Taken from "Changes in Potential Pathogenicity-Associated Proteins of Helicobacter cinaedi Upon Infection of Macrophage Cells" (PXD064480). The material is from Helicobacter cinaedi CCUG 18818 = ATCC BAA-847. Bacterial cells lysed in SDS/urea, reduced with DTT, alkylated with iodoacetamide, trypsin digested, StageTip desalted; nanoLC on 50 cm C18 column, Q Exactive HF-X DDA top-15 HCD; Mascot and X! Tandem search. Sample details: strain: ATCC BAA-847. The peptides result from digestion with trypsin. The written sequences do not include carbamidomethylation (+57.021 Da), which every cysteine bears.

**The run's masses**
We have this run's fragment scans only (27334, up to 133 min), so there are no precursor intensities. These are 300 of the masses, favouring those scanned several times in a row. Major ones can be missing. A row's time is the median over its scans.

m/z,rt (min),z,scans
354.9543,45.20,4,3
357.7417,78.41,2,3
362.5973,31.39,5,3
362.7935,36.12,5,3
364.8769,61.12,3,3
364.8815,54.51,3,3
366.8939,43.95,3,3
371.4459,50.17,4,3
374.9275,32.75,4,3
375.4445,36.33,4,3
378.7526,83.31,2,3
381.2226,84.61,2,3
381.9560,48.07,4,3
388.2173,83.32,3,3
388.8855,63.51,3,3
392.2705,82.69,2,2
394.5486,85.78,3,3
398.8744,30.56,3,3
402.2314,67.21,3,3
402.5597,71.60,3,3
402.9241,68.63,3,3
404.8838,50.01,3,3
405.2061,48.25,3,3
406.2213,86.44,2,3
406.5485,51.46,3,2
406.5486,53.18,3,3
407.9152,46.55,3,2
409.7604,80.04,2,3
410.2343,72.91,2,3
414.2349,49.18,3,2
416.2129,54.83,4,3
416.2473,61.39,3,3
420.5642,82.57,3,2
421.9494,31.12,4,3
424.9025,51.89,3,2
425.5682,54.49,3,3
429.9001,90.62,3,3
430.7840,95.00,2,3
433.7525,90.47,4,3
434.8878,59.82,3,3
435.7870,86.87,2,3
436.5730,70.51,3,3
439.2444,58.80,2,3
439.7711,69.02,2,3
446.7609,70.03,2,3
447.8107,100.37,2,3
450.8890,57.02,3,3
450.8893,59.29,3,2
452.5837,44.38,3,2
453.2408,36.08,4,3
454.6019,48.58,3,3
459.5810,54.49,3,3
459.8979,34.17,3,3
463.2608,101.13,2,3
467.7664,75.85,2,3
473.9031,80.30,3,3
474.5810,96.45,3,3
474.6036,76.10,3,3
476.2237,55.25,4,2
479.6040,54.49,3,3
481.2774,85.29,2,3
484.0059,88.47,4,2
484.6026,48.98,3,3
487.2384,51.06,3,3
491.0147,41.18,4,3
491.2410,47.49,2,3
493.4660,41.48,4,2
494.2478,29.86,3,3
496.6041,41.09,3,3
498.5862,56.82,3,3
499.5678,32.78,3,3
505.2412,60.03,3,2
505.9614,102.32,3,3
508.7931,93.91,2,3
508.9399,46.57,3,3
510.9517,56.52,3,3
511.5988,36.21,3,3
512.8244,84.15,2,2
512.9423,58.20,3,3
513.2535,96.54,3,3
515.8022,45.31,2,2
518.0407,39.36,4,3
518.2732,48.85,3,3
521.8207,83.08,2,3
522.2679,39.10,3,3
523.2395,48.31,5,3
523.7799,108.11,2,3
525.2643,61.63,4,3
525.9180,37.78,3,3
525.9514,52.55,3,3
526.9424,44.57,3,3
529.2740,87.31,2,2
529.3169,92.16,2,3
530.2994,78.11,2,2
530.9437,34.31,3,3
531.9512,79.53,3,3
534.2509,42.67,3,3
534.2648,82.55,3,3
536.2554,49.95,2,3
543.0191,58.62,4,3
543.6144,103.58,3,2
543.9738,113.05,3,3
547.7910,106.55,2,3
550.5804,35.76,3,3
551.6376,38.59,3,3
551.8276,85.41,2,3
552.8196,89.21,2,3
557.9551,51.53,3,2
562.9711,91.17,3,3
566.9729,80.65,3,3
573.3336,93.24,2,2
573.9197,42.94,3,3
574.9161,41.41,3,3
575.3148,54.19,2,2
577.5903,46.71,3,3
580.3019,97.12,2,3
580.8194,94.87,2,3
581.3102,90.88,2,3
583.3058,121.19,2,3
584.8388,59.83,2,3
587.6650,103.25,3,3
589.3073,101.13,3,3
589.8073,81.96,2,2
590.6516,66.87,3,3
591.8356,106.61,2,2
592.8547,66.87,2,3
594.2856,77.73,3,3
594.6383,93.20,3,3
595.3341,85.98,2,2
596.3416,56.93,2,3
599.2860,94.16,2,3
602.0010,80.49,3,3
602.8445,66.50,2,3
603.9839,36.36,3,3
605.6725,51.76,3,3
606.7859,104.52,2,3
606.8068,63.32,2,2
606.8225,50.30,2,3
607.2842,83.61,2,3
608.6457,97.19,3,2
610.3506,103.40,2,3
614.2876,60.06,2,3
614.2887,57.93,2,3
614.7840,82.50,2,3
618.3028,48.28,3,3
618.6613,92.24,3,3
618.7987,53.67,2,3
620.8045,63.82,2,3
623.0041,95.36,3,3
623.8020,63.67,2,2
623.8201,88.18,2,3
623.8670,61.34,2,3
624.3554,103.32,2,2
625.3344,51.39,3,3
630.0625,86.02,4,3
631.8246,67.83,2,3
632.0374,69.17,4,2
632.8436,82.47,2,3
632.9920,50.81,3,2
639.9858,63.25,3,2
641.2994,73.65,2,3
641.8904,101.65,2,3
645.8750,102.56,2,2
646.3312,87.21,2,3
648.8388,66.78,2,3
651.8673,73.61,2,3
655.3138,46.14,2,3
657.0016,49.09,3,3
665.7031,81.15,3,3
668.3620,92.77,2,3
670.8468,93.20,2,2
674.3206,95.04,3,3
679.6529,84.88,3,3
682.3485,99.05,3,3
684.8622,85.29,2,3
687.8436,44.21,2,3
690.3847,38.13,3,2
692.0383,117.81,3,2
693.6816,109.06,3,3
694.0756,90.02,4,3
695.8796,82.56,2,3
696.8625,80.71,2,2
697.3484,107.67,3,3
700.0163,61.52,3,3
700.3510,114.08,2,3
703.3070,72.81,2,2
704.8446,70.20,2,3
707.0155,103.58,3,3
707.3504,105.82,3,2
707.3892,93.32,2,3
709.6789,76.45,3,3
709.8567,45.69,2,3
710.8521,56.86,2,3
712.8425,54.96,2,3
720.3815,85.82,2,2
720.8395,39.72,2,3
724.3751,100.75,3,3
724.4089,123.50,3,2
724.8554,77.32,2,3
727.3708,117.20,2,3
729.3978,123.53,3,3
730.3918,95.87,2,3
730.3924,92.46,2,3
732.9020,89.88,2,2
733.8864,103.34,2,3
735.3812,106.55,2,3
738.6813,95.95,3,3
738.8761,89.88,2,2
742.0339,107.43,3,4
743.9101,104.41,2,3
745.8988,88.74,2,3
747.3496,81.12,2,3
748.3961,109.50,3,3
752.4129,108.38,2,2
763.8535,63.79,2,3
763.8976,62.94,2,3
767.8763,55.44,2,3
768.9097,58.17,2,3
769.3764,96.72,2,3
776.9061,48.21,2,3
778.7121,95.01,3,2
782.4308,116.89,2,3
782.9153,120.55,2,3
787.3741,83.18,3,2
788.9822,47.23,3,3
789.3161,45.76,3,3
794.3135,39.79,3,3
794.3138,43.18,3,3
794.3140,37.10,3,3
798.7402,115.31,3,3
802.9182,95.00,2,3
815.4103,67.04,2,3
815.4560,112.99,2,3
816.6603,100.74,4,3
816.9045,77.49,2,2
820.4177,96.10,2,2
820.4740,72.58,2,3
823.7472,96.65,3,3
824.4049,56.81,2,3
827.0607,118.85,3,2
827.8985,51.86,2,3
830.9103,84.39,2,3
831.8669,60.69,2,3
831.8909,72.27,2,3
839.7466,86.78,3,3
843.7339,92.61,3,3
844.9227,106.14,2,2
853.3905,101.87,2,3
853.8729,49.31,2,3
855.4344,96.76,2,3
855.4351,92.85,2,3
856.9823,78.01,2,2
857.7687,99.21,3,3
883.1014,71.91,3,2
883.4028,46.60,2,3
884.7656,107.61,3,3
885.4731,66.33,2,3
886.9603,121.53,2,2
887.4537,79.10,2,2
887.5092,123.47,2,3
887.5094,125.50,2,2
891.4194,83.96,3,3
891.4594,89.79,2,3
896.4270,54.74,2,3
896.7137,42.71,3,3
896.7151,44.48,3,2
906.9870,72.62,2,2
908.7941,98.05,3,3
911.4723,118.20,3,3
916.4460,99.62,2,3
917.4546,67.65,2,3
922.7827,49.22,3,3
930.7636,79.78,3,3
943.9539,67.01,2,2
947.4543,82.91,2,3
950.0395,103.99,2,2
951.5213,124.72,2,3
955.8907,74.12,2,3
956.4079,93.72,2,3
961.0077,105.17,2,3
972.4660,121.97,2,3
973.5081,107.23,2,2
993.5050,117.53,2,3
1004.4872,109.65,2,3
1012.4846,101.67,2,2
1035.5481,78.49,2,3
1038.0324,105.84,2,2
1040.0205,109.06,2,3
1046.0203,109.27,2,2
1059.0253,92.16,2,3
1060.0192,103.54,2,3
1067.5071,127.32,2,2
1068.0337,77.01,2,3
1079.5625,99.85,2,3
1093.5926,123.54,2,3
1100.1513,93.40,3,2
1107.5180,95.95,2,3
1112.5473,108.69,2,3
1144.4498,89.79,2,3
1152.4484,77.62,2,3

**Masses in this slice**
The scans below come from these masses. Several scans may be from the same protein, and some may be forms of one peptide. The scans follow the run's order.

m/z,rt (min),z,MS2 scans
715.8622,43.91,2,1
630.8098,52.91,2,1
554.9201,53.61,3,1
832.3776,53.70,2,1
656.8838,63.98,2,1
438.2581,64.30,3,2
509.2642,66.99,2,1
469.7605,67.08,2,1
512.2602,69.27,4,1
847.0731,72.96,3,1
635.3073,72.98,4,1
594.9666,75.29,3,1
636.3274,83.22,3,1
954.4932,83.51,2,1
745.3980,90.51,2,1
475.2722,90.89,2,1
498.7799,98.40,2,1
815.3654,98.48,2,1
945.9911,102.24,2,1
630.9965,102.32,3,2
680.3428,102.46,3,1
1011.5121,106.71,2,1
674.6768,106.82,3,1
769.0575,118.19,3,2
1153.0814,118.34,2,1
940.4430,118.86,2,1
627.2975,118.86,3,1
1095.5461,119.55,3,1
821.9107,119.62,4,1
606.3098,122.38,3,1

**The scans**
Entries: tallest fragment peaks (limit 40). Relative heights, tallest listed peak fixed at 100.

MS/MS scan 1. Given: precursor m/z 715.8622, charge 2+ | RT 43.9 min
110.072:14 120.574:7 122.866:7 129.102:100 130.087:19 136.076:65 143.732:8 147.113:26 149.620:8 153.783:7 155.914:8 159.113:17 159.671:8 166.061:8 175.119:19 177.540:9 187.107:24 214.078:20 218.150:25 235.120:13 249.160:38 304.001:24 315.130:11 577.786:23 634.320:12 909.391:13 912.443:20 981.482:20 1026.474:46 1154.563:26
Possible identities:
* YLKNDESYSIAK	confident
From: Type VI secretion protein, EvpB/VC_A0108 family (evpB, A0AAI8MPS7)
Fragment matches:
| m/z | ion |
|---|---|
| 129.102 | y1-H2O |
| 130.087 | y1-NH3 |
| 136.076 | imm. Y |
| 147.113 | y1 |
| 218.150 | y2 |
| 249.160 | a2 |
| 577.786 | y10^2 |
| 634.320 | b5 |
| 1026.474 | y9 |
| 1154.563 | y10 |

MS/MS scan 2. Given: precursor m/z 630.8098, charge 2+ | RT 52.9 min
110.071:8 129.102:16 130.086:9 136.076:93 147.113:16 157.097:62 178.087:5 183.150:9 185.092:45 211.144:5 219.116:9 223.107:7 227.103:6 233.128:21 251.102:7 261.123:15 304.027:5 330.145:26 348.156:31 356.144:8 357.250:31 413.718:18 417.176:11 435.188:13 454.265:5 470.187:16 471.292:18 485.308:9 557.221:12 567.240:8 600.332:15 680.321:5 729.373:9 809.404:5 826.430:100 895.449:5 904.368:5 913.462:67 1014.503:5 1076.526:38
Possible identities:
* SPYSPEENPIK	confident
From: Type VI secretion protein, EvpB/VC_A0108 family (evpB, A0AAI8MPS7)
Fragment matches:
| m/z | ion |
|---|---|
| 129.102 | y1-H2O |
| 130.086 | y1-NH3 |
| 136.076 | imm. Y |
| 147.113 | y1 |
| 157.097 | a2 |
| 183.150 | internal PI-CO |
| 185.092 | b2 |
| 211.144 | internal PI |
| 223.107 | internal YS-CO |
| 227.103 | internal PE |
| 233.128 | internal PY-CO |
| 251.102 | internal YS |
| 261.123 | internal PY |
| 330.145 | b3-H2O |
| 348.156 | b3 |
| 356.144 | internal PEE |
| 357.250 | y3 |
| 413.718 | y7^2 |
| 417.176 | b4-H2O |
| 435.188 | b4 |
| 454.265 | y4-NH3 |
| 470.187 | internal PEEN |
| 471.292 | y4 |
| 567.240 | internal PEENP |
| 600.332 | y5 |
| 680.321 | internal PEENPI |
| 729.373 | y6 |
| 809.404 | y7-NH3 |
| 826.430 | y7 |
| 895.449 | y8-H2O |
| 904.368 | b8 |
| 913.462 | y8 |
| 1076.526 | y9 |

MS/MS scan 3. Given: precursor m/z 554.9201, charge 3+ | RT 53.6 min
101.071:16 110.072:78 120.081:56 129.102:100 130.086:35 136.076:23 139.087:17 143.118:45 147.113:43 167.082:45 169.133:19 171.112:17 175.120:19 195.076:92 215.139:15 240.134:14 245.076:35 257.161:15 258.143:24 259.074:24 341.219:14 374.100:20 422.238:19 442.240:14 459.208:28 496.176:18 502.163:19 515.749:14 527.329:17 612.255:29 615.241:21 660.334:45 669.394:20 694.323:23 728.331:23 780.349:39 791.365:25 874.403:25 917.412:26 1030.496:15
Possible identities:
* QM(ox)DEILHNEDFQK	confident
From: Type VI secretion protein, EvpB/VC_A0108 family (evpB, A0AAI8MPS7)
Fragment matches:
| m/z | ion |
|---|---|
| 101.071 | a1 |
| 110.072 | imm. H |
| 120.081 | imm. F |
| 129.102 | y1-H2O |
| 130.086 | y1-NH3 |
| 147.113 | y1 |
| 245.076 | internal DE |
| 257.161 | y2-H2O |
| 258.143 | y2-NH3 |
| 259.074 | b2-NH3 |
| 374.100 | b3-NH3 |
| 422.238 | y3 |
| 459.208 | y7^2 |
| 496.176 | internal HNED |
| 502.163 | b4-H2O |
| 515.749 | y8^2 |
| 612.255 | b10-H2O^2 |
| 615.241 | b5-H2O |
| 694.323 | y11^2 |
| 728.331 | b6-H2O |
| 780.349 | y6 |
| 917.412 | y7 |
| 1030.496 | y8 |

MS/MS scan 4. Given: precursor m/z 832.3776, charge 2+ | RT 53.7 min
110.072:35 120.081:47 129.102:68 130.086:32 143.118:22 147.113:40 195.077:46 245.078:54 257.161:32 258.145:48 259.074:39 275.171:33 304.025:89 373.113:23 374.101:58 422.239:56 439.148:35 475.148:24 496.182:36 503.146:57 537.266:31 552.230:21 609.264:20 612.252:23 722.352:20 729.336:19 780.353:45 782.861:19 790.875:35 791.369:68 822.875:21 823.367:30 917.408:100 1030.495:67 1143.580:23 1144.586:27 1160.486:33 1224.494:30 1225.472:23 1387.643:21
Possible identities:
* QM(ox)DEILHNEDFQK at M+1	confident
From: Type VI secretion protein, EvpB/VC_A0108 family (evpB, A0AAI8MPS7)
Fragment matches:
| m/z | ion |
|---|---|
| 110.072 | imm. H |
| 120.081 | imm. F |
| 129.102 | y1-H2O |
| 130.086 | y1-NH3 |
| 147.113 | y1 |
| 245.078 | internal DE |
| 257.161 | y2-H2O |
| 258.145 | y2-NH3 |
| 259.074 | b2-NH3 |
| 275.171 | y2 |
| 373.113 | b3-H2O |
| 374.101 | b3-NH3 |
| 422.239 | y3 |
| 503.146 | b4-NH3 |
| 537.266 | y4 |
| 612.252 | b10-H2O^2 |
| 780.353 | y6 |
| 822.875 | precursor-H2O^2 |
| 823.367 | precursor-NH3^2 |
| 917.408 | y7 |
| 1030.495 | y8 |
| 1143.580 | y9 |
| 1144.586 | y9 iso1 |
| 1224.494 | b10-NH3 |
| 1387.643 | y11 |

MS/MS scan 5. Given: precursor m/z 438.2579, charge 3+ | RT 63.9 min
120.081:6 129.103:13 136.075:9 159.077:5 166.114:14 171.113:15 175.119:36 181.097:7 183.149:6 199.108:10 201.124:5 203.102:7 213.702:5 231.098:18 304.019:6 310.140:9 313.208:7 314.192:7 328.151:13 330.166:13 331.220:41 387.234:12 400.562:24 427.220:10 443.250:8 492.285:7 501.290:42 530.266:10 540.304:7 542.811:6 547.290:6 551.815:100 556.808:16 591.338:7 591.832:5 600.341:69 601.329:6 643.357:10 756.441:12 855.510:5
Possible identities:
* IPTEVLITDRR	confident
From: Type VI secretion protein, EvpB/VC_A0108 family (evpB, A0AAI8MPS7)
Fragment matches:
| m/z | ion |
|---|---|
| 166.114 | y2^2 |
| 171.113 | internal PT-CO |
| 175.119 | y1 |
| 181.097 | internal PT-H2O |
| 183.149 | a2 |
| 199.108 | internal PT |
| 203.102 | internal TE-CO |
| 231.098 | internal TE |
| 310.140 | internal PTE-H2O |
| 313.208 | y2-H2O |
| 314.192 | y2-NH3 |
| 328.151 | internal PTE |
| 330.166 | internal TEV |
| 331.220 | y2 |
| 387.234 | y6^2 |
| 400.562 | y10^3 |
| 427.220 | internal PTEV |
| 443.250 | internal TEVL |
| 492.285 | y8-H2O^2 |
| 501.290 | y8^2 |
| 530.266 | y4-NH3 |
| 540.304 | b5 |
| 542.811 | y9-H2O^2 |
| 547.290 | y4 |
| 551.815 | y9^2 |
| 591.338 | y10-H2O^2 |
| 591.832 | y10-NH3^2 |
| 600.341 | y10^2 |
| 643.357 | y5-NH3 |
| 756.441 | y6-NH3 |
| 855.510 | y7-NH3 |

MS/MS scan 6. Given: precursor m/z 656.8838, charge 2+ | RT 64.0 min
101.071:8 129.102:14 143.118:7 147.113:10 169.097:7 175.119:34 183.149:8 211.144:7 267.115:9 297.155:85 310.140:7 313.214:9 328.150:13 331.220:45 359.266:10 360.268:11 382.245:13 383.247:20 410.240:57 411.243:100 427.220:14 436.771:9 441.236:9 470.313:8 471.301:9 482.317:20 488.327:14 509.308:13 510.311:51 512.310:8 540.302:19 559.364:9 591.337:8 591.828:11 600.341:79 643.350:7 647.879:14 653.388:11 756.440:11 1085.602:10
Same neutral mass as scan 5, at another charge and at about the same time. Recurring here: scan 5's b5, y1, y2 and y10^2.
Possible identities:
* IPTEVLITDRR	confident
From: Type VI secretion protein, EvpB/VC_A0108 family (evpB, A0AAI8MPS7)
Fragment matches:
| m/z | ion |
|---|---|
| 175.119 | y1 |
| 183.149 | a2 |
| 211.144 | b2 |
| 310.140 | internal PTE-H2O |
| 328.150 | internal PTE |
| 331.220 | y2 |
| 427.220 | internal PTEV |
| 436.771 | y7^2 |
| 441.236 | b4 |
| 512.310 | a5 |
| 540.302 | b5 |
| 591.337 | y10-H2O^2 |
| 591.828 | y10-NH3^2 |
| 600.341 | y10^2 |
| 643.350 | y5-NH3 |
| 647.879 | precursor-H2O^2 |
| 653.388 | b6 |
| 756.440 | y6-NH3 |
| 1085.602 | y9-NH3 |

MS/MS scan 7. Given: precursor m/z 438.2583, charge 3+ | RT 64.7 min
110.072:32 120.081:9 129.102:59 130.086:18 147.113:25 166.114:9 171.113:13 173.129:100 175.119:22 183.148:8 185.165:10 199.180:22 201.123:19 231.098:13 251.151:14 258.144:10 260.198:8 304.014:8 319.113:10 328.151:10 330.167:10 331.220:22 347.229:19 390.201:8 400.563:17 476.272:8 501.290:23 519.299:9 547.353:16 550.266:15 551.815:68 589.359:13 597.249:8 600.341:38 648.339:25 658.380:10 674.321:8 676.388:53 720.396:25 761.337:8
The same neutral mass as scan 6, at another charge. The peaks in common include scan 6's y1, y2 and y10^2.
Possible identities:
* IPTEVLITDRR	confident
From: Type VI secretion protein, EvpB/VC_A0108 family (evpB, A0AAI8MPS7)
Fragment matches:
| m/z | ion |
|---|---|
| 166.114 | y2^2 |
| 175.119 | y1 |
| 183.148 | a2 |
| 328.151 | internal PTE |
| 330.167 | internal TEV |
| 331.220 | y2 |
| 400.563 | y10^3 |
| 501.290 | y8^2 |
| 551.815 | y9^2 |
| 600.341 | y10^2 |
Another precursor seems to contribute: GVMLESLK [z=2] - y1 147.113, y2 260.198, y3 347.229, y4 476.272, y5 589.359, y6 720.396

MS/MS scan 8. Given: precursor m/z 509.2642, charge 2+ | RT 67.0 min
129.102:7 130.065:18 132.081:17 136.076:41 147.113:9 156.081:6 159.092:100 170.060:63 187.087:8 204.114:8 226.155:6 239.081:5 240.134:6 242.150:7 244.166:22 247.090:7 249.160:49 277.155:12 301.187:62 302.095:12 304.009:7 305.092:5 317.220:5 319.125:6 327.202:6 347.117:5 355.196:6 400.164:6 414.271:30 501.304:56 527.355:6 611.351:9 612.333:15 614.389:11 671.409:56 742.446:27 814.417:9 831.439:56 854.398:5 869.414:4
Possible identities:
* WCGSIIGPK	confident
From: Type VI secretion protein, EvpB/VC_A0108 family (evpB, A0AAI8MPS7)
Fragment matches:
| m/z | ion |
|---|---|
| 129.102 | y1-H2O |
| 147.113 | y1 |
| 159.092 | imm. W |
| 226.155 | y2-H2O |
| 244.166 | y2 |
| 301.187 | y3 |
| 305.092 | internal CGS |
| 319.125 | a2 |
| 327.202 | y7-H2O^2 |
| 347.117 | b2 |
| 414.271 | y4 |
| 527.355 | y5 |
| 614.389 | y6 |
| 671.409 | y7 |
| 814.417 | y8-NH3 |
| 831.439 | y8 |

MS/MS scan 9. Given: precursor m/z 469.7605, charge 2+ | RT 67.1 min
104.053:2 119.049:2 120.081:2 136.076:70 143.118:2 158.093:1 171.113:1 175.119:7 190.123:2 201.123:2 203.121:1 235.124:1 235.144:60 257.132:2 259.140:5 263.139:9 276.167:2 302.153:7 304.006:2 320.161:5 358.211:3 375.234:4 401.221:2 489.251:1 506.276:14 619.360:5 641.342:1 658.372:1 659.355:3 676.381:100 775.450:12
Possible identities:
* YVGLMVTR	confident
From: Type VI secretion protein, EvpB/VC_A0108 family (evpB, A0AAI8MPS7)
Fragment matches:
| m/z | ion |
|---|---|
| 104.053 | imm. M |
| 136.076 | imm. Y |
| 143.118 | internal GL-CO |
| 158.093 | y1-NH3 |
| 171.113 | internal GL |
| 175.119 | y1 |
| 201.123 | internal VT |
| 235.144 | a2 |
| 259.140 | y2-NH3 |
| 263.139 | b2 |
| 276.167 | y2 |
| 302.153 | b3-H2O |
| 320.161 | b3 |
| 358.211 | y3-NH3 |
| 375.234 | y3 |
| 401.221 | internal VGLM |
| 489.251 | y4-NH3 |
| 506.276 | y4 |
| 619.360 | y5 |
| 658.372 | y6-H2O |
| 659.355 | y6-NH3 |
| 676.381 | y6 |
| 775.450 | y7 |

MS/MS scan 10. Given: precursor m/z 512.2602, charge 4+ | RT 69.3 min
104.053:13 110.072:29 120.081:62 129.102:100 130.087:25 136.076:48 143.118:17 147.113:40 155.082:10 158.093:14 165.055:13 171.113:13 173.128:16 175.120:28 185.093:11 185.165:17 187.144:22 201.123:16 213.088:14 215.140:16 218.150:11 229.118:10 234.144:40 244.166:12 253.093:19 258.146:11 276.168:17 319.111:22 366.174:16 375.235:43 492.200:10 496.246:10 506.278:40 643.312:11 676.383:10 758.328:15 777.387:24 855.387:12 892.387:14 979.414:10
Possible identities:
* TFRENEDSKYVGLMVTR at M+1	fairly confident
From: Type VI secretion protein, EvpB/VC_A0108 family (evpB, A0AAI8MPS7)
Fragment matches:
| m/z | ion |
|---|---|
| 104.053 | imm. M |
| 120.081 | imm. F |
| 136.076 | imm. Y |
| 158.093 | y1-NH3 |
| 175.120 | y1 |
| 276.168 | y2 |
| 375.235 | y3 |
| 506.278 | y4 |
| 676.383 | y6 |
| 892.387 | b7 |
| 979.414 | b8 |

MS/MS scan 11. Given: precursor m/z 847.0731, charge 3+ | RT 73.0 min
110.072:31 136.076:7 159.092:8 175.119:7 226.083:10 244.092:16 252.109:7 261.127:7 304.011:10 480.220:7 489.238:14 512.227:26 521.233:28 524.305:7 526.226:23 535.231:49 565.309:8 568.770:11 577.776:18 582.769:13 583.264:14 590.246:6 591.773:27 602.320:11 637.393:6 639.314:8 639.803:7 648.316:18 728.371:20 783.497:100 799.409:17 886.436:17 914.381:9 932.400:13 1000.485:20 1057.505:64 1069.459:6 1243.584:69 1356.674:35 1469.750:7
Possible identities:
* ENVHNSHNHLLWGNSAYAFATR at M+1	confident
From: Type VI secretion protein, EvpB/VC_A0108 family (evpB, A0AAI8MPS7)
Fragment matches:
| m/z | ion |
|---|---|
| 110.072 | imm. H |
| 136.076 | imm. Y |
| 159.092 | imm. W |
| 175.119 | y1 |
| 226.083 | b2-H2O |
| 244.092 | b2 |
| 252.109 | internal HN |
| 480.220 | b4 |
| 526.226 | b9-H2O^2 |
| 535.231 | b9^2 |
| 565.309 | y5 |
| 582.769 | b10-H2O^2 |
| 583.264 | b10-NH3^2 |
| 591.773 | b10^2 |
| 639.314 | b11-H2O^2 |
| 639.803 | b11-NH3^2 |
| 648.316 | b11^2 |
| 728.371 | y6 |
| 799.409 | y7 |
| 886.436 | y8 |
| 914.381 | b8-H2O |
| 932.400 | b8 |
| 1000.485 | y9 |
| 1057.505 | y10 |
| 1069.459 | b9 |
| 1243.584 | y11 |
| 1356.674 | y12 |
| 1469.750 | y13 |

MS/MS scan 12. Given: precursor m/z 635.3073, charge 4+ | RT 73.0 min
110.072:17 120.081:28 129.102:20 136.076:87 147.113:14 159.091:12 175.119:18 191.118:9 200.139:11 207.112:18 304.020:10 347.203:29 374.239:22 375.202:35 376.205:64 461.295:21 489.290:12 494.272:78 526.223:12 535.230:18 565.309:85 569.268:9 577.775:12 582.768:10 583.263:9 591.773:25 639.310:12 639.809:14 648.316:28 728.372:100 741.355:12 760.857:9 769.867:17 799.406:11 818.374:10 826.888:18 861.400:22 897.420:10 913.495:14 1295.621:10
Possible identities:
* ENVHNSHNHLLWGNSAYAFATR	confident
From: Type VI secretion protein, EvpB/VC_A0108 family (evpB, A0AAI8MPS7)
Fragment matches:
| m/z | ion |
|---|---|
| 110.072 | imm. H |
| 120.081 | imm. F |
| 136.076 | imm. Y |
| 159.091 | imm. W |
| 175.119 | y1 |
| 347.203 | y3 |
| 494.272 | y4 |
| 526.223 | b9-H2O^2 |
| 535.230 | b9^2 |
| 565.309 | y5 |
| 582.768 | b10-H2O^2 |
| 583.263 | b10-NH3^2 |
| 591.773 | b10^2 |
| 639.310 | b11-H2O^2 |
| 639.809 | b11-H2O^2 iso1 |
| 648.316 | b11^2 |
| 728.372 | y6 |
| 741.355 | b12^2 |
| 760.857 | b13-H2O^2 |
| 769.867 | b13^2 |
| 799.406 | y7 |
| 818.374 | b14-NH3^2 |
| 826.888 | b14^2 |
| 861.400 | b15-H2O^2 |
| 1295.621 | b11 |

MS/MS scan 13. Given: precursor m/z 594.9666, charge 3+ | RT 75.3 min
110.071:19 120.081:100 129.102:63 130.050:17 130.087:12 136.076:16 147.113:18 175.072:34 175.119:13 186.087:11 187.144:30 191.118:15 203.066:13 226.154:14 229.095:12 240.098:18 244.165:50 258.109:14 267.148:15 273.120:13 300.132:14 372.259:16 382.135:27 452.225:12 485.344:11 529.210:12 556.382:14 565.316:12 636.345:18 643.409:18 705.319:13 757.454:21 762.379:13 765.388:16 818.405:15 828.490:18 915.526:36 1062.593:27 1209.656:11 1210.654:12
Possible identities:
* DSNNAAFFSANSALKPK at M+1	confident
From: Type VI secretion protein, EvpB/VC_A0108 family (evpB, A0AAI8MPS7)
Fragment matches:
| m/z | ion |
|---|---|
| 120.081 | imm. F |
| 129.102 | y1-H2O |
| 130.087 | y1-NH3 |
| 147.113 | y1 |
| 175.072 | a2 |
| 186.087 | internal NA |
| 203.066 | b2 |
| 226.154 | y2-H2O |
| 229.095 | internal NN |
| 244.165 | y2 |
| 273.120 | internal SAN |
| 300.132 | internal NNA |
| 372.259 | y3 |
| 485.344 | y4 |
| 556.382 | y5 |
| 643.409 | y6 |
| 757.454 | y7 |
| 828.490 | y8 |
| 915.526 | y9 |
| 1062.593 | y10 |
| 1209.656 | y11 |
| 1210.654 | y11 iso1 |

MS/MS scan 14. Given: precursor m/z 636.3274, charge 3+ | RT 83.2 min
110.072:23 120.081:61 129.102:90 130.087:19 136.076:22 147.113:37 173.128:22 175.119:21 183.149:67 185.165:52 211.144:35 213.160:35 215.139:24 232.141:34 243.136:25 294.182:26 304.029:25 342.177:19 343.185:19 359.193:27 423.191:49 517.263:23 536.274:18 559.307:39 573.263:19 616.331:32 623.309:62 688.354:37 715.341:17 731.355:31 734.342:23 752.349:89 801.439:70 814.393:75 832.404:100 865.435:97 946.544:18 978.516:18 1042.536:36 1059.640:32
Possible identities:
* SSDKVVDTPIIESIM(ox)EK	confident
From: Type VI secretion protein, EvpB/VC_A0108 family (evpB, A0AAI8MPS7)
Fragment matches:
| m/z | ion |
|---|---|
| 129.102 | y1-H2O |
| 130.087 | y1-NH3 |
| 147.113 | y1 |
| 183.149 | internal PI-CO |
| 211.144 | internal PI |
| 215.139 | internal IE-CO |
| 243.136 | internal IE |
| 359.193 | y3-CH4SO |
| 423.191 | y3 |
| 517.263 | b5 |
| 536.274 | y4 |
| 559.307 | y5-CH4SO |
| 616.331 | b6 |
| 623.309 | y5 |
| 688.354 | y6-CH4SO |
| 731.355 | b7 |
| 734.342 | y6-H2O |
| 752.349 | y6 |
| 801.439 | y7-CH4SO |
| 814.393 | b8-H2O |
| 832.404 | b8 |
| 865.435 | y7 |
| 978.516 | y8 |
| 1042.536 | b10 |

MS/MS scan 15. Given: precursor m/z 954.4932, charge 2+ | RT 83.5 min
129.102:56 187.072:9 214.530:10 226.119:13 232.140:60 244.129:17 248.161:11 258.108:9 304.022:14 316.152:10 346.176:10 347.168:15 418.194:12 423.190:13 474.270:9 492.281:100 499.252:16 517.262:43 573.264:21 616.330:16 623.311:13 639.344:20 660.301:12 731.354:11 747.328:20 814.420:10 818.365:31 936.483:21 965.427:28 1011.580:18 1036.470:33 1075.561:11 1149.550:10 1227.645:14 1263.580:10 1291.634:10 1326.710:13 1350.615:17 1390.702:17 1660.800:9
Possible identities:
* SSDKVVDTPIIESIM(ox)EK at M+1	fairly confident
From: Type VI secretion protein, EvpB/VC_A0108 family (evpB, A0AAI8MPS7)
Fragment matches:
| m/z | ion |
|---|---|
| 129.102 | y1-H2O |
| 316.152 | internal VDT |
| 418.194 | b4 |
| 423.190 | y3 |
| 499.252 | b5-H2O |
| 517.262 | b5 |
| 616.330 | b6 |
| 623.311 | y5 |
| 731.354 | b7 |
| 1075.561 | y9 |
| 1227.645 | y11-CH4SO |
| 1291.634 | y11 |
| 1326.710 | y12-CH4SO |
| 1390.702 | y12 |

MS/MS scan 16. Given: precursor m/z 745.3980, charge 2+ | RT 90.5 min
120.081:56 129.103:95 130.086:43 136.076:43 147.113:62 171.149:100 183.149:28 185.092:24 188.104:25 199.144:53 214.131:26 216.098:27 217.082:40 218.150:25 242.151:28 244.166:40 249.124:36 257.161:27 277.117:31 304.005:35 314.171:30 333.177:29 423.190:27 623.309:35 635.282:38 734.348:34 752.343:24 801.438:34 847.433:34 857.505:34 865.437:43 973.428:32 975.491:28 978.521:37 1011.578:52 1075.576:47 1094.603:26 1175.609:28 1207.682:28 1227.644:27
Against scan 14, this peptide measures about 417.18 Da lighter. Shared peaks include scan 14's y1, y3, y5, y6, y7 and y8. Shifted by that mass: scan 14's b7 to 314.171 (b3 here).
Possible identities:
* VVDTPIIESIM(ox)EK	confident
From: Type VI secretion protein, EvpB/VC_A0108 family (evpB, A0AAI8MPS7)
Fragment matches:
| m/z | ion |
|---|---|
| 129.103 | y1-H2O |
| 130.086 | y1-NH3 |
| 147.113 | y1 |
| 171.149 | a2 |
| 199.144 | b2 |
| 314.171 | b3 |
| 423.190 | y3 |
| 623.309 | y5 |
| 734.348 | y6-H2O |
| 752.343 | y6 |
| 801.438 | y7-CH4SO |
| 847.433 | y7-H2O |
| 865.437 | y7 |
| 978.521 | y8 |
| 1011.578 | y9-CH4SO |
| 1075.576 | y9 |
| 1227.644 | y11-CH4SO |

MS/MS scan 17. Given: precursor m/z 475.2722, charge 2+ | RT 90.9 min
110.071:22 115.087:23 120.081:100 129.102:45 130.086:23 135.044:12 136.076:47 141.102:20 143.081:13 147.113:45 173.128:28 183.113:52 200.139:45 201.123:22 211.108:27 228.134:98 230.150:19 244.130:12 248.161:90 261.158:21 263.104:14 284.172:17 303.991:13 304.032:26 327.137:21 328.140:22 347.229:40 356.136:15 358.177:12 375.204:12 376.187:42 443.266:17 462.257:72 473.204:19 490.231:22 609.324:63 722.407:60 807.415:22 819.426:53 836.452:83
Possible identities:
* INLFDVTK	confident
From: Type VI secretion protein, EvpB/VC_A0108 family (evpB, A0AAI8MPS7)
Fragment matches:
| m/z | ion |
|---|---|
| 120.081 | imm. F |
| 129.102 | y1-H2O |
| 130.086 | y1-NH3 |
| 147.113 | y1 |
| 173.128 | internal VT-CO |
| 183.113 | internal VT-H2O |
| 200.139 | a2 |
| 201.123 | internal VT |
| 211.108 | b2-NH3 |
| 228.134 | b2 |
| 230.150 | y2-H2O |
| 248.161 | y2 |
| 261.158 | internal LF |
| 263.104 | internal FD |
| 347.229 | y3 |
| 375.204 | internal NLF |
| 376.187 | internal LFD |
| 462.257 | y4 |
| 490.231 | internal NLFD |
| 609.324 | y5 |
| 722.407 | y6 |
| 819.426 | y7-NH3 |
| 836.452 | y7 |

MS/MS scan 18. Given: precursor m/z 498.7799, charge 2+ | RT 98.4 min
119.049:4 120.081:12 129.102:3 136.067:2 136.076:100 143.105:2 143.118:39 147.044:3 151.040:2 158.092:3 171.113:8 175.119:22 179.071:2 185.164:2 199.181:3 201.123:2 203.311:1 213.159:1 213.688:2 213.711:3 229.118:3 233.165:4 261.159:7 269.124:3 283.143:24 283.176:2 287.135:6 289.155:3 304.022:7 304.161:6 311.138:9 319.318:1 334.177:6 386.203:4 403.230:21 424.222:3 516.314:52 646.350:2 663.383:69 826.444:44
Possible identities:
* GLYFLVER	confident
From: Type VI secretion protein, EvpB/VC_A0108 family (evpB, A0AAI8MPS7)
Fragment matches:
| m/z | ion |
|---|---|
| 120.081 | imm. F |
| 136.076 | imm. Y |
| 143.118 | a2 |
| 158.092 | y1-NH3 |
| 171.113 | b2 |
| 175.119 | y1 |
| 185.164 | internal LV-CO |
| 201.123 | internal VE-CO |
| 213.159 | internal LV |
| 229.118 | internal VE |
| 233.165 | internal FL-CO |
| 261.159 | internal FL |
| 283.143 | internal YF-CO |
| 287.135 | y2-NH3 |
| 304.161 | y2 |
| 311.138 | internal YF |
| 334.177 | b3 |
| 386.203 | y3-NH3 |
| 403.230 | y3 |
| 424.222 | internal LYF |
| 516.314 | y4 |
| 646.350 | y5-NH3 |
| 663.383 | y5 |
| 826.444 | y6 |

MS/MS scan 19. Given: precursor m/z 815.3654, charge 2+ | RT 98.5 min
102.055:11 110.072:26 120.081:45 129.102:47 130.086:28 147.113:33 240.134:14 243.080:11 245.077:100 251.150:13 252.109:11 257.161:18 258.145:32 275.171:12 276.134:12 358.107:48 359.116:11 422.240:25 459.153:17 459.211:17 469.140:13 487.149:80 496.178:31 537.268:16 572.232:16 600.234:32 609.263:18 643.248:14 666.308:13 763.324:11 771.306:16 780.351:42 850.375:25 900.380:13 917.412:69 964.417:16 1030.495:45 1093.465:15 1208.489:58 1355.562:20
Relative to scan 3, this peptide measures about 33.02 Da lighter. The peaks in common include scan 3's y1, y3, y6, y7, y7^2 and y8.
Possible identities:
* (pyro)-QMDEILHNEDFQK	confident
From: Type VI secretion protein, EvpB/VC_A0108 family (evpB, A0AAI8MPS7)
Fragment matches:
| m/z | ion |
|---|---|
| 102.055 | imm. E |
| 110.072 | imm. H |
| 120.081 | imm. F |
| 129.102 | y1-H2O |
| 130.086 | y1-NH3 |
| 147.113 | y1 |
| 243.080 | b2 |
| 245.077 | internal DE |
| 251.150 | internal LH |
| 252.109 | internal HN |
| 257.161 | y2-H2O |
| 258.145 | y2-NH3 |
| 275.171 | y2 |
| 276.134 | internal FQ |
| 358.107 | b3 |
| 422.240 | y3 |
| 459.153 | a4 |
| 459.211 | y7^2 |
| 469.140 | b4-H2O |
| 487.149 | b4 |
| 496.178 | internal HNED |
| 537.268 | y4 |
| 600.234 | b5 |
| 666.308 | y5 |
| 763.324 | y6-NH3 |
| 780.351 | y6 |
| 850.375 | b7 |
| 900.380 | y7-NH3 |
| 917.412 | y7 |
| 964.417 | b8 |
| 1030.495 | y8 |
| 1093.465 | b9 |
| 1208.489 | b10 |
| 1355.562 | b11 |

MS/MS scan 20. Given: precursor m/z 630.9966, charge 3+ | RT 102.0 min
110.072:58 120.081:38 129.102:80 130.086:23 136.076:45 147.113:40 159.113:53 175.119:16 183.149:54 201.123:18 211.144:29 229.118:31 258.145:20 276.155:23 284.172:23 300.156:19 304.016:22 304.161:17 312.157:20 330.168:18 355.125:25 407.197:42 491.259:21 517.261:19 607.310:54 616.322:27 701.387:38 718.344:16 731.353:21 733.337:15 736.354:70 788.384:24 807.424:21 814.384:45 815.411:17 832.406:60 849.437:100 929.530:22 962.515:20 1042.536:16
Compared with scan 14, this peptide measures about 15.99 Da lighter. The peaks in common include that scan's b5, b6, b7, b8, b10 and y1. Shifted by that mass: scan 14's y3 to 407.197, y5 to 607.310, y6 to 736.354, y7 to 849.437, y8 to 962.515.
Possible identities:
* SSDKVVDTPIIESIMEK	confident
From: Type VI secretion protein, EvpB/VC_A0108 family (evpB, A0AAI8MPS7)
Fragment matches:
| m/z | ion |
|---|---|
| 129.102 | y1-H2O |
| 130.086 | y1-NH3 |
| 147.113 | y1 |
| 183.149 | internal PI-CO |
| 201.123 | internal SI |
| 211.144 | internal PI |
| 258.145 | y2-H2O |
| 276.155 | y2 |
| 300.156 | b6-NH3^2 |
| 304.161 | y5^2 |
| 312.157 | internal IES-H2O |
| 330.168 | internal IES |
| 407.197 | y3 |
| 517.261 | b5 |
| 607.310 | y5 |
| 616.322 | b6 |
| 718.344 | y6-H2O |
| 731.353 | b7 |
| 736.354 | y6 |
| 814.384 | b8-H2O |
| 832.406 | b8 |
| 849.437 | y7 |
| 962.515 | y8 |
| 1042.536 | b10 |

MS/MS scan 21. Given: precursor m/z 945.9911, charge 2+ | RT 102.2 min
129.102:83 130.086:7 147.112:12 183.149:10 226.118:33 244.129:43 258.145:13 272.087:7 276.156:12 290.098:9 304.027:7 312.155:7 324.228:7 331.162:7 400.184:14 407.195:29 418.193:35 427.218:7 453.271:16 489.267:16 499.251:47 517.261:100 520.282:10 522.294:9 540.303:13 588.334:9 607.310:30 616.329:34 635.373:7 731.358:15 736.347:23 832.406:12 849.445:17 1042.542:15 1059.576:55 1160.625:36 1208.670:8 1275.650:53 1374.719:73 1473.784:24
The same neutral mass as scan 20, in a different charge state and at about the same time. The peaks in common include scan 20's b8, b10, y1, y2, y3, y5, y6 and y7.
Possible identities:
* SSDKVVDTPIIESIMEK	confident
From: Type VI secretion protein, EvpB/VC_A0108 family (evpB, A0AAI8MPS7)
Fragment matches:
| m/z | ion |
|---|---|
| 129.102 | y1-H2O |
| 130.086 | y1-NH3 |
| 147.112 | y1 |
| 244.129 | internal DK |
| 258.145 | y2-H2O |
| 272.087 | b3-H2O |
| 276.156 | y2 |
| 290.098 | b3 |
| 324.228 | internal PII |
| 331.162 | internal SDK |
| 400.184 | b4-H2O |
| 407.195 | y3 |
| 418.193 | b4 |
| 427.218 | internal DTPI |
| 453.271 | internal PIIE |
| 489.267 | a5 |
| 499.251 | b5-H2O |
| 517.261 | b5 |
| 520.282 | y4 |
| 540.303 | internal PIIES |
| 588.334 | a6 |
| 607.310 | y5 |
| 616.329 | b6 |
| 731.358 | b7 |
| 736.347 | y6 |
| 832.406 | b8 |
| 849.445 | y7 |
| 1042.542 | b10 |
| 1059.576 | y9 |
| 1160.625 | y10 |
| 1275.650 | y11 |
| 1374.719 | y12 |
| 1473.784 | y13 |

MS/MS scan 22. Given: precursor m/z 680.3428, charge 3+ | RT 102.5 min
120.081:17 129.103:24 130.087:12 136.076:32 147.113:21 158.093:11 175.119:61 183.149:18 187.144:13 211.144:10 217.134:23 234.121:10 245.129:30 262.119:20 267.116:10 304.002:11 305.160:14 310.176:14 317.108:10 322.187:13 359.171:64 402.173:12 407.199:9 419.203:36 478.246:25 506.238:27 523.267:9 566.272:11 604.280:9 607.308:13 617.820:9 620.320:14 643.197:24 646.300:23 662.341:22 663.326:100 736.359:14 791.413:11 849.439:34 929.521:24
Possible identities:
* M(ox)SSDKVVDTPIIESIMEK at M+1	fairly confident
From: Type VI secretion protein, EvpB/VC_A0108 family (evpB, A0AAI8MPS7)
Fragment matches:
| m/z | ion |
|---|---|
| 129.103 | y1-H2O |
| 130.087 | y1-NH3 |
| 147.113 | y1 |
| 407.199 | y3 |
| 607.308 | y5 |
| 736.359 | y6 |
| 849.439 | y7 |

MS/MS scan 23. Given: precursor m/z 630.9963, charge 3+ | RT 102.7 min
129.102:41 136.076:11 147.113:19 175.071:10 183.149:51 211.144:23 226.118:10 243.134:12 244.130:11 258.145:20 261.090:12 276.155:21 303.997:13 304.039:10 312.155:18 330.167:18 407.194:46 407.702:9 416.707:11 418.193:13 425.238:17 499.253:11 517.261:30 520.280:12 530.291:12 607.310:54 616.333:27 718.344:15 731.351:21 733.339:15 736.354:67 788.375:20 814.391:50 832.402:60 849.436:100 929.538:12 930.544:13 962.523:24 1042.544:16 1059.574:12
Same neutral mass as scan 21, in a different charge state and at about the same time. Recurring here: that scan's y1, y2, y3, y4, y5, y6, y7 and y9.
Possible identities:
* SSDKVVDTPIIESIMEK	confident
From: Type VI secretion protein, EvpB/VC_A0108 family (evpB, A0AAI8MPS7)
Fragment matches:
| m/z | ion |
|---|---|
| 129.102 | y1-H2O |
| 147.113 | y1 |
| 175.071 | b2 |
| 183.149 | internal PI-CO |
| 211.144 | internal PI |
| 243.134 | internal IE |
| 244.130 | internal DK |
| 258.145 | y2-H2O |
| 261.090 | internal ME |
| 276.155 | y2 |
| 312.155 | internal IES-H2O |
| 330.167 | internal IES |
| 407.194 | y3 |
| 407.702 | b8-H2O^2 |
| 416.707 | b8^2 |
| 418.193 | b4 |
| 499.253 | b5-H2O |
| 517.261 | b5 |
| 520.280 | y4 |
| 530.291 | y9^2 |
| 607.310 | y5 |
| 616.333 | b6 |
| 718.344 | y6-H2O |
| 731.351 | b7 |
| 736.354 | y6 |
| 814.391 | b8-H2O |
| 832.402 | b8 |
| 849.436 | y7 |
| 962.523 | y8 |
| 1042.544 | b10 |
| 1059.574 | y9 |

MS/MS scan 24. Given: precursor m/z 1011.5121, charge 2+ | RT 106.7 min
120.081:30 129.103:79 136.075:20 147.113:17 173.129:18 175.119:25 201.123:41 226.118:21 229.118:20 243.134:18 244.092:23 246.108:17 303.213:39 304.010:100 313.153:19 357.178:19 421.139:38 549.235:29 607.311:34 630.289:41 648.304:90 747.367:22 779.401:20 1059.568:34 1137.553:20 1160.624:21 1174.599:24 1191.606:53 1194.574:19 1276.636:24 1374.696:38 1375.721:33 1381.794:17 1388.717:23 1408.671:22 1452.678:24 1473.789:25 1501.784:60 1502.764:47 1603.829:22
Against scan 20, the neutral mass is about 131.04 Da heavier. Shared peaks include scan 20's y1 and y5. Shifted by that mass: that scan's b5 to 648.304 (b6 here), b6 to 747.367 (b7 here).
Possible identities:
* MSSDKVVDTPIIESIMEK	confident
From: Type VI secretion protein, EvpB/VC_A0108 family (evpB, A0AAI8MPS7)
Fragment matches:
| m/z | ion |
|---|---|
| 129.103 | y1-H2O |
| 147.113 | y1 |
| 421.139 | b4 |
| 549.235 | b5 |
| 607.311 | y5 |
| 630.289 | b6-H2O |
| 648.304 | b6 |
| 747.367 | b7 |
| 1059.568 | y9 |
| 1160.624 | y10 |
| 1473.789 | y13 |

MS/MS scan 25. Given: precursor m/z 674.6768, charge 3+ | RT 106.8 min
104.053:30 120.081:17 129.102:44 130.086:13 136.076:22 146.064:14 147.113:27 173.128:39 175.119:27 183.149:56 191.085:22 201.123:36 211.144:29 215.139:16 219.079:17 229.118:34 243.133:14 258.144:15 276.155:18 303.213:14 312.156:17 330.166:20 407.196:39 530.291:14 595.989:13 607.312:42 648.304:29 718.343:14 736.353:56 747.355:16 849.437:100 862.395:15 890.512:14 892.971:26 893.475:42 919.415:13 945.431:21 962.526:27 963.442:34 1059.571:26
Same neutral mass as scan 24, in a different charge state and at about the same time. Shared peaks include that scan's b6, y1, y5 and y9.
Possible identities:
* MSSDKVVDTPIIESIMEK	confident
From: Type VI secretion protein, EvpB/VC_A0108 family (evpB, A0AAI8MPS7)
Fragment matches:
| m/z | ion |
|---|---|
| 104.053 | imm. M |
| 129.102 | y1-H2O |
| 130.086 | y1-NH3 |
| 147.113 | y1 |
| 173.128 | internal SI-CO |
| 183.149 | internal PI-CO |
| 191.085 | a2 |
| 201.123 | internal SI |
| 211.144 | internal PI |
| 215.139 | internal IE-CO |
| 219.079 | b2 |
| 243.133 | internal IE |
| 258.144 | y2-H2O |
| 276.155 | y2 |
| 312.156 | internal IES-H2O |
| 330.166 | internal IES |
| 407.196 | y3 |
| 530.291 | y9^2 |
| 607.312 | y5 |
| 648.304 | b6 |
| 718.343 | y6-H2O |
| 736.353 | y6 |
| 849.437 | y7 |
| 862.395 | b8 |
| 893.475 | y16-H2O^2 |
| 945.431 | b9-H2O |
| 962.526 | y8 |
| 963.442 | b9 |
| 1059.571 | y9 |

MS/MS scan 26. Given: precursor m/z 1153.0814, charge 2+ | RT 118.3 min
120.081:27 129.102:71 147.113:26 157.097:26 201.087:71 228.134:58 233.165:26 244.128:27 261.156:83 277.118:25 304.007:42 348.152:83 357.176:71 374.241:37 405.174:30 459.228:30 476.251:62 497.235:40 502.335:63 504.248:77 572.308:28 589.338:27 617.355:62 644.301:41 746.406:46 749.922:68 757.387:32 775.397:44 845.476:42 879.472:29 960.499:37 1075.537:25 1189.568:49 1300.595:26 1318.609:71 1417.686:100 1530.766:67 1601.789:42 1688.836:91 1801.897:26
Possible identities:
* GVAEFISAIVENDDVEDKINK	confident
From: Type VI secretion protein, EvpB/VC_A0108 family (evpB, A0AAI8MPS7)
Fragment matches:
| m/z | ion |
|---|---|
| 120.081 | imm. F |
| 129.102 | a2 |
| 147.113 | y1 |
| 157.097 | b2 |
| 201.087 | internal AE |
| 228.134 | b3 |
| 244.128 | y2-NH3 |
| 261.156 | y2 |
| 277.118 | internal EF |
| 348.152 | internal AEF |
| 357.176 | b4 |
| 374.241 | y3 |
| 476.251 | a5 |
| 502.335 | y4 |
| 504.248 | b5 |
| 617.355 | y5 |
| 746.406 | y6 |
| 757.387 | b8-H2O |
| 775.397 | b8 |
| 845.476 | y7 |
| 960.499 | y8 |
| 1075.537 | y9 |
| 1189.568 | y10 |
| 1300.595 | y11-H2O |
| 1318.609 | y11 |
| 1417.686 | y12 |
| 1530.766 | y13 |
| 1601.789 | y14 |
| 1688.836 | y15 |
| 1801.897 | y16 |

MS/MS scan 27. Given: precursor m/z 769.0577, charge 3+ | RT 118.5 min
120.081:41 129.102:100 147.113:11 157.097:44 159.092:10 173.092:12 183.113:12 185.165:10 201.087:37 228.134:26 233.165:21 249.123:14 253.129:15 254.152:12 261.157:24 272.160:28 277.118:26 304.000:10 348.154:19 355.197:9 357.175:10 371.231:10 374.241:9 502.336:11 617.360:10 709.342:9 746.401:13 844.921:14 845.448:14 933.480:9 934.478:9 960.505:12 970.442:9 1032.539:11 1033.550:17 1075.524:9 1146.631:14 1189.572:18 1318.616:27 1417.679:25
Same neutral mass as scan 26, in a different charge state and at about the same time. Recurring here: that scan's y4, y5, y6, y8, y9, y10, y11 and y12.
Possible identities:
* GVAEFISAIVENDDVEDKINK	confident
From: Type VI secretion protein, EvpB/VC_A0108 family (evpB, A0AAI8MPS7)
Fragment matches:
| m/z | ion |
|---|---|
| 120.081 | imm. F |
| 129.102 | a2 |
| 147.113 | y1 |
| 157.097 | b2 |
| 173.092 | internal AE-CO |
| 201.087 | internal AE |
| 228.134 | b3 |
| 249.123 | internal EF-CO |
| 254.152 | internal ISA-H2O |
| 261.157 | y2 |
| 272.160 | internal ISA |
| 277.118 | internal EF |
| 348.154 | internal AEF |
| 357.175 | b4 |
| 371.231 | internal SAIV |
| 374.241 | y3 |
| 502.336 | y4 |
| 617.360 | y5 |
| 709.342 | y12^2 |
| 746.401 | y6 |
| 844.921 | y15^2 |
| 960.505 | y8 |
| 1075.524 | y9 |
| 1189.572 | y10 |
| 1318.616 | y11 |
| 1417.679 | y12 |

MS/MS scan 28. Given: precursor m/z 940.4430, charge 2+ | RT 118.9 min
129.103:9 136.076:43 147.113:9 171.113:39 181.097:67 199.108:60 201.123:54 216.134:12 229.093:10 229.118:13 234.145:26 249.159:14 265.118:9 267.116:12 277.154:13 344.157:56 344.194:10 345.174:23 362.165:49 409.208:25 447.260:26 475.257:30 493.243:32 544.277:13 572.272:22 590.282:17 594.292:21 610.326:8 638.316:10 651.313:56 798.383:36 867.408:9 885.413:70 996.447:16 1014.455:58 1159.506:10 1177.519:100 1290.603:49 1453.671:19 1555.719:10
Possible identities:
* DLPTYLYESFGTMQSK	confident
From: Type VI secretion protein, EvpB/VC_A0108 family (evpB, A0AAI8MPS7)
Fragment matches:
| m/z | ion |
|---|---|
| 129.103 | y1-H2O |
| 136.076 | imm. Y |
| 147.113 | y1 |
| 171.113 | internal PT-CO |
| 181.097 | internal PT-H2O |
| 199.108 | internal PT |
| 201.123 | a2 |
| 216.134 | y2-H2O |
| 229.118 | b2 |
| 234.145 | y2 |
| 249.159 | internal YL-CO |
| 265.118 | internal TY |
| 277.154 | internal YL |
| 344.194 | y3-H2O |
| 345.174 | y3-NH3 |
| 409.208 | b4-H2O |
| 475.257 | internal LPTY |
| 493.243 | y4 |
| 572.272 | b5-H2O |
| 590.282 | b5 |
| 594.292 | y5 |
| 638.316 | internal PTYLY |
| 651.313 | y6 |
| 798.383 | y7 |
| 867.408 | y8-H2O |
| 885.413 | y8 |
| 996.447 | y9-H2O |
| 1014.455 | y9 |
| 1159.506 | y10-H2O |
| 1177.519 | y10 |
| 1290.603 | y11 |
| 1453.671 | y12 |

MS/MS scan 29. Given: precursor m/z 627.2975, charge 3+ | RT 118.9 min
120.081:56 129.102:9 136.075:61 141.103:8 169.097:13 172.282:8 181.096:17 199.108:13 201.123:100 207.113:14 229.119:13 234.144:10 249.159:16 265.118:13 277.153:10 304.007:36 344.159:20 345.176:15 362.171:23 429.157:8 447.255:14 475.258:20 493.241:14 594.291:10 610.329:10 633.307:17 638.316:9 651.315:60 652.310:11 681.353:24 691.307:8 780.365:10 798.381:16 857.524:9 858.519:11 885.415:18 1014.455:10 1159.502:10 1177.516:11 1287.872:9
Same neutral mass as scan 28, in a different charge state and at about the same time. Recurring here: that scan's y2, y4, y5, y6, y7, y8, y9 and y10.
Possible identities:
* DLPTYLYESFGTMQSK	confident
From: Type VI secretion protein, EvpB/VC_A0108 family (evpB, A0AAI8MPS7)
Fragment matches:
| m/z | ion |
|---|---|
| 120.081 | imm. F |
| 129.102 | y1-H2O |
| 136.075 | imm. Y |
| 181.096 | internal PT-H2O |
| 199.108 | internal PT |
| 201.123 | a2 |
| 229.119 | b2 |
| 234.144 | y2 |
| 249.159 | internal YL-CO |
| 265.118 | internal TY |
| 277.153 | internal YL |
| 344.159 | internal PTY-H2O |
| 345.176 | y3-NH3 |
| 362.171 | internal PTY |
| 475.258 | internal LPTY |
| 493.241 | y4 |
| 594.291 | y5 |
| 633.307 | y6-H2O |
| 638.316 | internal PTYLY |
| 651.315 | y6 |
| 780.365 | y7-H2O |
| 798.381 | y7 |
| 885.415 | y8 |
| 1014.455 | y9 |
| 1159.502 | y10-H2O |
| 1177.516 | y10 |

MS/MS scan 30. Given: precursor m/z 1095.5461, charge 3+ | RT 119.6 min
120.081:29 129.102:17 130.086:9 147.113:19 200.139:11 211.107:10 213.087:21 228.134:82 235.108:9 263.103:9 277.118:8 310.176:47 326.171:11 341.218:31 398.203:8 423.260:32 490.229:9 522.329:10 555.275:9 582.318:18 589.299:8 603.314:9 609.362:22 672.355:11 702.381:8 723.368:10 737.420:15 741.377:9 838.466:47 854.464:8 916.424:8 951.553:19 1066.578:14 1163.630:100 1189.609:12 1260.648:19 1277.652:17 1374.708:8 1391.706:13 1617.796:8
Possible identities:
* INLFDVTKEEALEDFENNPDITQSVIYK	confident
From: Type VI secretion protein, EvpB/VC_A0108 family (evpB, A0AAI8MPS7)
Fragment matches:
| m/z | ion |
|---|---|
| 120.081 | imm. F |
| 129.102 | y1-H2O |
| 130.086 | y1-NH3 |
| 147.113 | y1 |
| 200.139 | a2 |
| 211.107 | b2-NH3 |
| 213.087 | internal PD |
| 228.134 | b2 |
| 235.108 | internal FD-CO |
| 263.103 | internal FD |
| 277.118 | internal FE |
| 310.176 | y2 |
| 326.171 | internal PDI |
| 341.218 | b3 |
| 423.260 | y3 |
| 490.229 | internal NLFD |
| 522.329 | y4 |
| 555.275 | internal PDITQ |
| 582.318 | y10^2 |
| 603.314 | b5 |
| 609.362 | y5 |
| 702.381 | b6 |
| 737.420 | y6 |
| 838.466 | y7 |
| 951.553 | y8 |
| 1066.578 | y9 |
| 1163.630 | y10 |
| 1189.609 | b10 |
| 1260.648 | b11 |
| 1391.706 | y12 |
| 1617.796 | b14 |

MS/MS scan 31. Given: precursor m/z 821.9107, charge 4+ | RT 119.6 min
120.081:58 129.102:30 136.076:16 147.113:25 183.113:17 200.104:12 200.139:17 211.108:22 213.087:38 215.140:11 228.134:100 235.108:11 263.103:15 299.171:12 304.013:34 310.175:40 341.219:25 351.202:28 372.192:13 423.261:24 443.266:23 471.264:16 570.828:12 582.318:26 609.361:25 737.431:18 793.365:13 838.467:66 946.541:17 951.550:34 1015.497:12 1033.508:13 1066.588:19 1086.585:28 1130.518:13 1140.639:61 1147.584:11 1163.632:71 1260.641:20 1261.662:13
Same neutral mass as scan 30, at another charge and at about the same time. The peaks in common include that scan's y2, y3, y5, y7, y8, y9, y10 and y10^2.
Possible identities:
* INLFDVTKEEALEDFENNPDITQSVIYK	fairly confident
From: Type VI secretion protein, EvpB/VC_A0108 family (evpB, A0AAI8MPS7)
Fragment matches:
| m/z | ion |
|---|---|
| 120.081 | imm. F |
| 129.102 | y1-H2O |
| 136.076 | imm. Y |
| 147.113 | y1 |
| 200.139 | a2 |
| 211.108 | b2-NH3 |
| 213.087 | internal PD |
| 215.140 | internal IT |
| 228.134 | b2 |
| 235.108 | internal FD-CO |
| 263.103 | internal FD |
| 310.175 | y2 |
| 341.219 | b3 |
| 423.261 | y3 |
| 471.264 | b4-NH3 |
| 582.318 | y10^2 |
| 609.361 | y5 |
| 838.467 | y7 |
| 951.550 | y8 |
| 1066.588 | y9 |
| 1163.632 | y10 |
| 1260.641 | b11 |

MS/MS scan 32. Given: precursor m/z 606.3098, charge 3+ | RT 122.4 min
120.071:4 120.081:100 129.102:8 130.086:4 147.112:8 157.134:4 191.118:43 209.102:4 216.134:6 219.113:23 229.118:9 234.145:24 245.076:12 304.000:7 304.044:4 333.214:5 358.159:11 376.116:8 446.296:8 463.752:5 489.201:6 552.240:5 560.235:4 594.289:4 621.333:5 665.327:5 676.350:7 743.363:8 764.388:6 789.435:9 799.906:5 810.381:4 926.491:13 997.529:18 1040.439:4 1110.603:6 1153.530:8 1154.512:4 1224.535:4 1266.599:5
Possible identities:
* FALDEMIAHIDDLVSK	confident
From: Type VI secretion protein, EvpB/VC_A0108 family (evpB, A0AAI8MPS7)
Fragment matches:
| m/z | ion |
|---|---|
| 120.081 | imm. F |
| 129.102 | y1-H2O |
| 130.086 | y1-NH3 |
| 147.112 | y1 |
| 191.118 | a2 |
| 209.102 | internal AH |
| 216.134 | y2-H2O |
| 219.113 | b2 |
| 229.118 | internal LD |
| 234.145 | y2 |
| 245.076 | internal DE |
| 333.214 | y3 |
| 358.159 | internal LDE |
| 376.116 | internal DEM |
| 446.296 | y4 |
| 463.752 | y8^2 |
| 489.201 | internal LDEM |
| 621.333 | y11^2 |
| 676.350 | y6 |
| 743.363 | y13^2 |
| 789.435 | y7 |
| 799.906 | y14^2 |
| 926.491 | y8 |
| 997.529 | y9 |
| 1110.603 | y10 |

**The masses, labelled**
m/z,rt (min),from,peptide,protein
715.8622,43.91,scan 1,YLKNDESYSIAK,evpB
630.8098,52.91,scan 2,SPYSPEENPIK,evpB
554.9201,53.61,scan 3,QM(ox)DEILHNEDFQK,evpB
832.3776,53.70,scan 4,QM(ox)DEILHNEDFQK at M+1,evpB
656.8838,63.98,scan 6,IPTEVLITDRR,evpB
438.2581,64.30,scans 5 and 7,IPTEVLITDRR,evpB
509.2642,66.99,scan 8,WCGSIIGPK,evpB
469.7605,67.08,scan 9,YVGLMVTR,evpB
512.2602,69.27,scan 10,TFRENEDSKYVGLMVTR at M+1,evpB
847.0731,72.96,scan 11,ENVHNSHNHLLWGNSAYAFATR at M+1,evpB
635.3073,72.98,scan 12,ENVHNSHNHLLWGNSAYAFATR,evpB
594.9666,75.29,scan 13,DSNNAAFFSANSALKPK at M+1,evpB
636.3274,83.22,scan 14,SSDKVVDTPIIESIM(ox)EK,evpB
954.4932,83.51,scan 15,SSDKVVDTPIIESIM(ox)EK at M+1,evpB
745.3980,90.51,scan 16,VVDTPIIESIM(ox)EK,evpB
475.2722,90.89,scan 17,INLFDVTK,evpB
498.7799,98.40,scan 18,GLYFLVER,evpB
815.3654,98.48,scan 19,(pyro)-QMDEILHNEDFQK,evpB
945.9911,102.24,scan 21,SSDKVVDTPIIESIMEK,evpB
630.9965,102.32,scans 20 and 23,SSDKVVDTPIIESIMEK,evpB
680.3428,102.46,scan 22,M(ox)SSDKVVDTPIIESIMEK at M+1,evpB
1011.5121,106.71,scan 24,MSSDKVVDTPIIESIMEK,evpB
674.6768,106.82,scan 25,MSSDKVVDTPIIESIMEK,evpB
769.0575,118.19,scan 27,GVAEFISAIVENDDVEDKINK,evpB
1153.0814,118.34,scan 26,GVAEFISAIVENDDVEDKINK,evpB
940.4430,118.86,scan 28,DLPTYLYESFGTMQSK,evpB
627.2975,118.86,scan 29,DLPTYLYESFGTMQSK,evpB
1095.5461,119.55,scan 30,INLFDVTKEEALEDFENNPDITQSVIYK,evpB
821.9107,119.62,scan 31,INLFDVTKEEALEDFENNPDITQSVIYK,evpB
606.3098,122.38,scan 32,FALDEMIAHIDDLVSK,evpB

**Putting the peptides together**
- Scans 1, 2, 3, 4, 5, 6, 7, 8, 9, 10, 11, 12, 13, 14, 15, 16, 17, 18, 19, 20, 21, 22, 23, 24, 25, 26, 27, 28, 29, 30, 31 and 32: 18 peptides of Type VI secretion protein, EvpB/VC_A0108 family (evpB, A0AAI8MPS7). These scans cover residues 1-18, 21-32, 34-83, 90-97, 106-133, 218-234, 239-249, 255-276, 286-294, 301-327 and 344-360 of its 484 residues.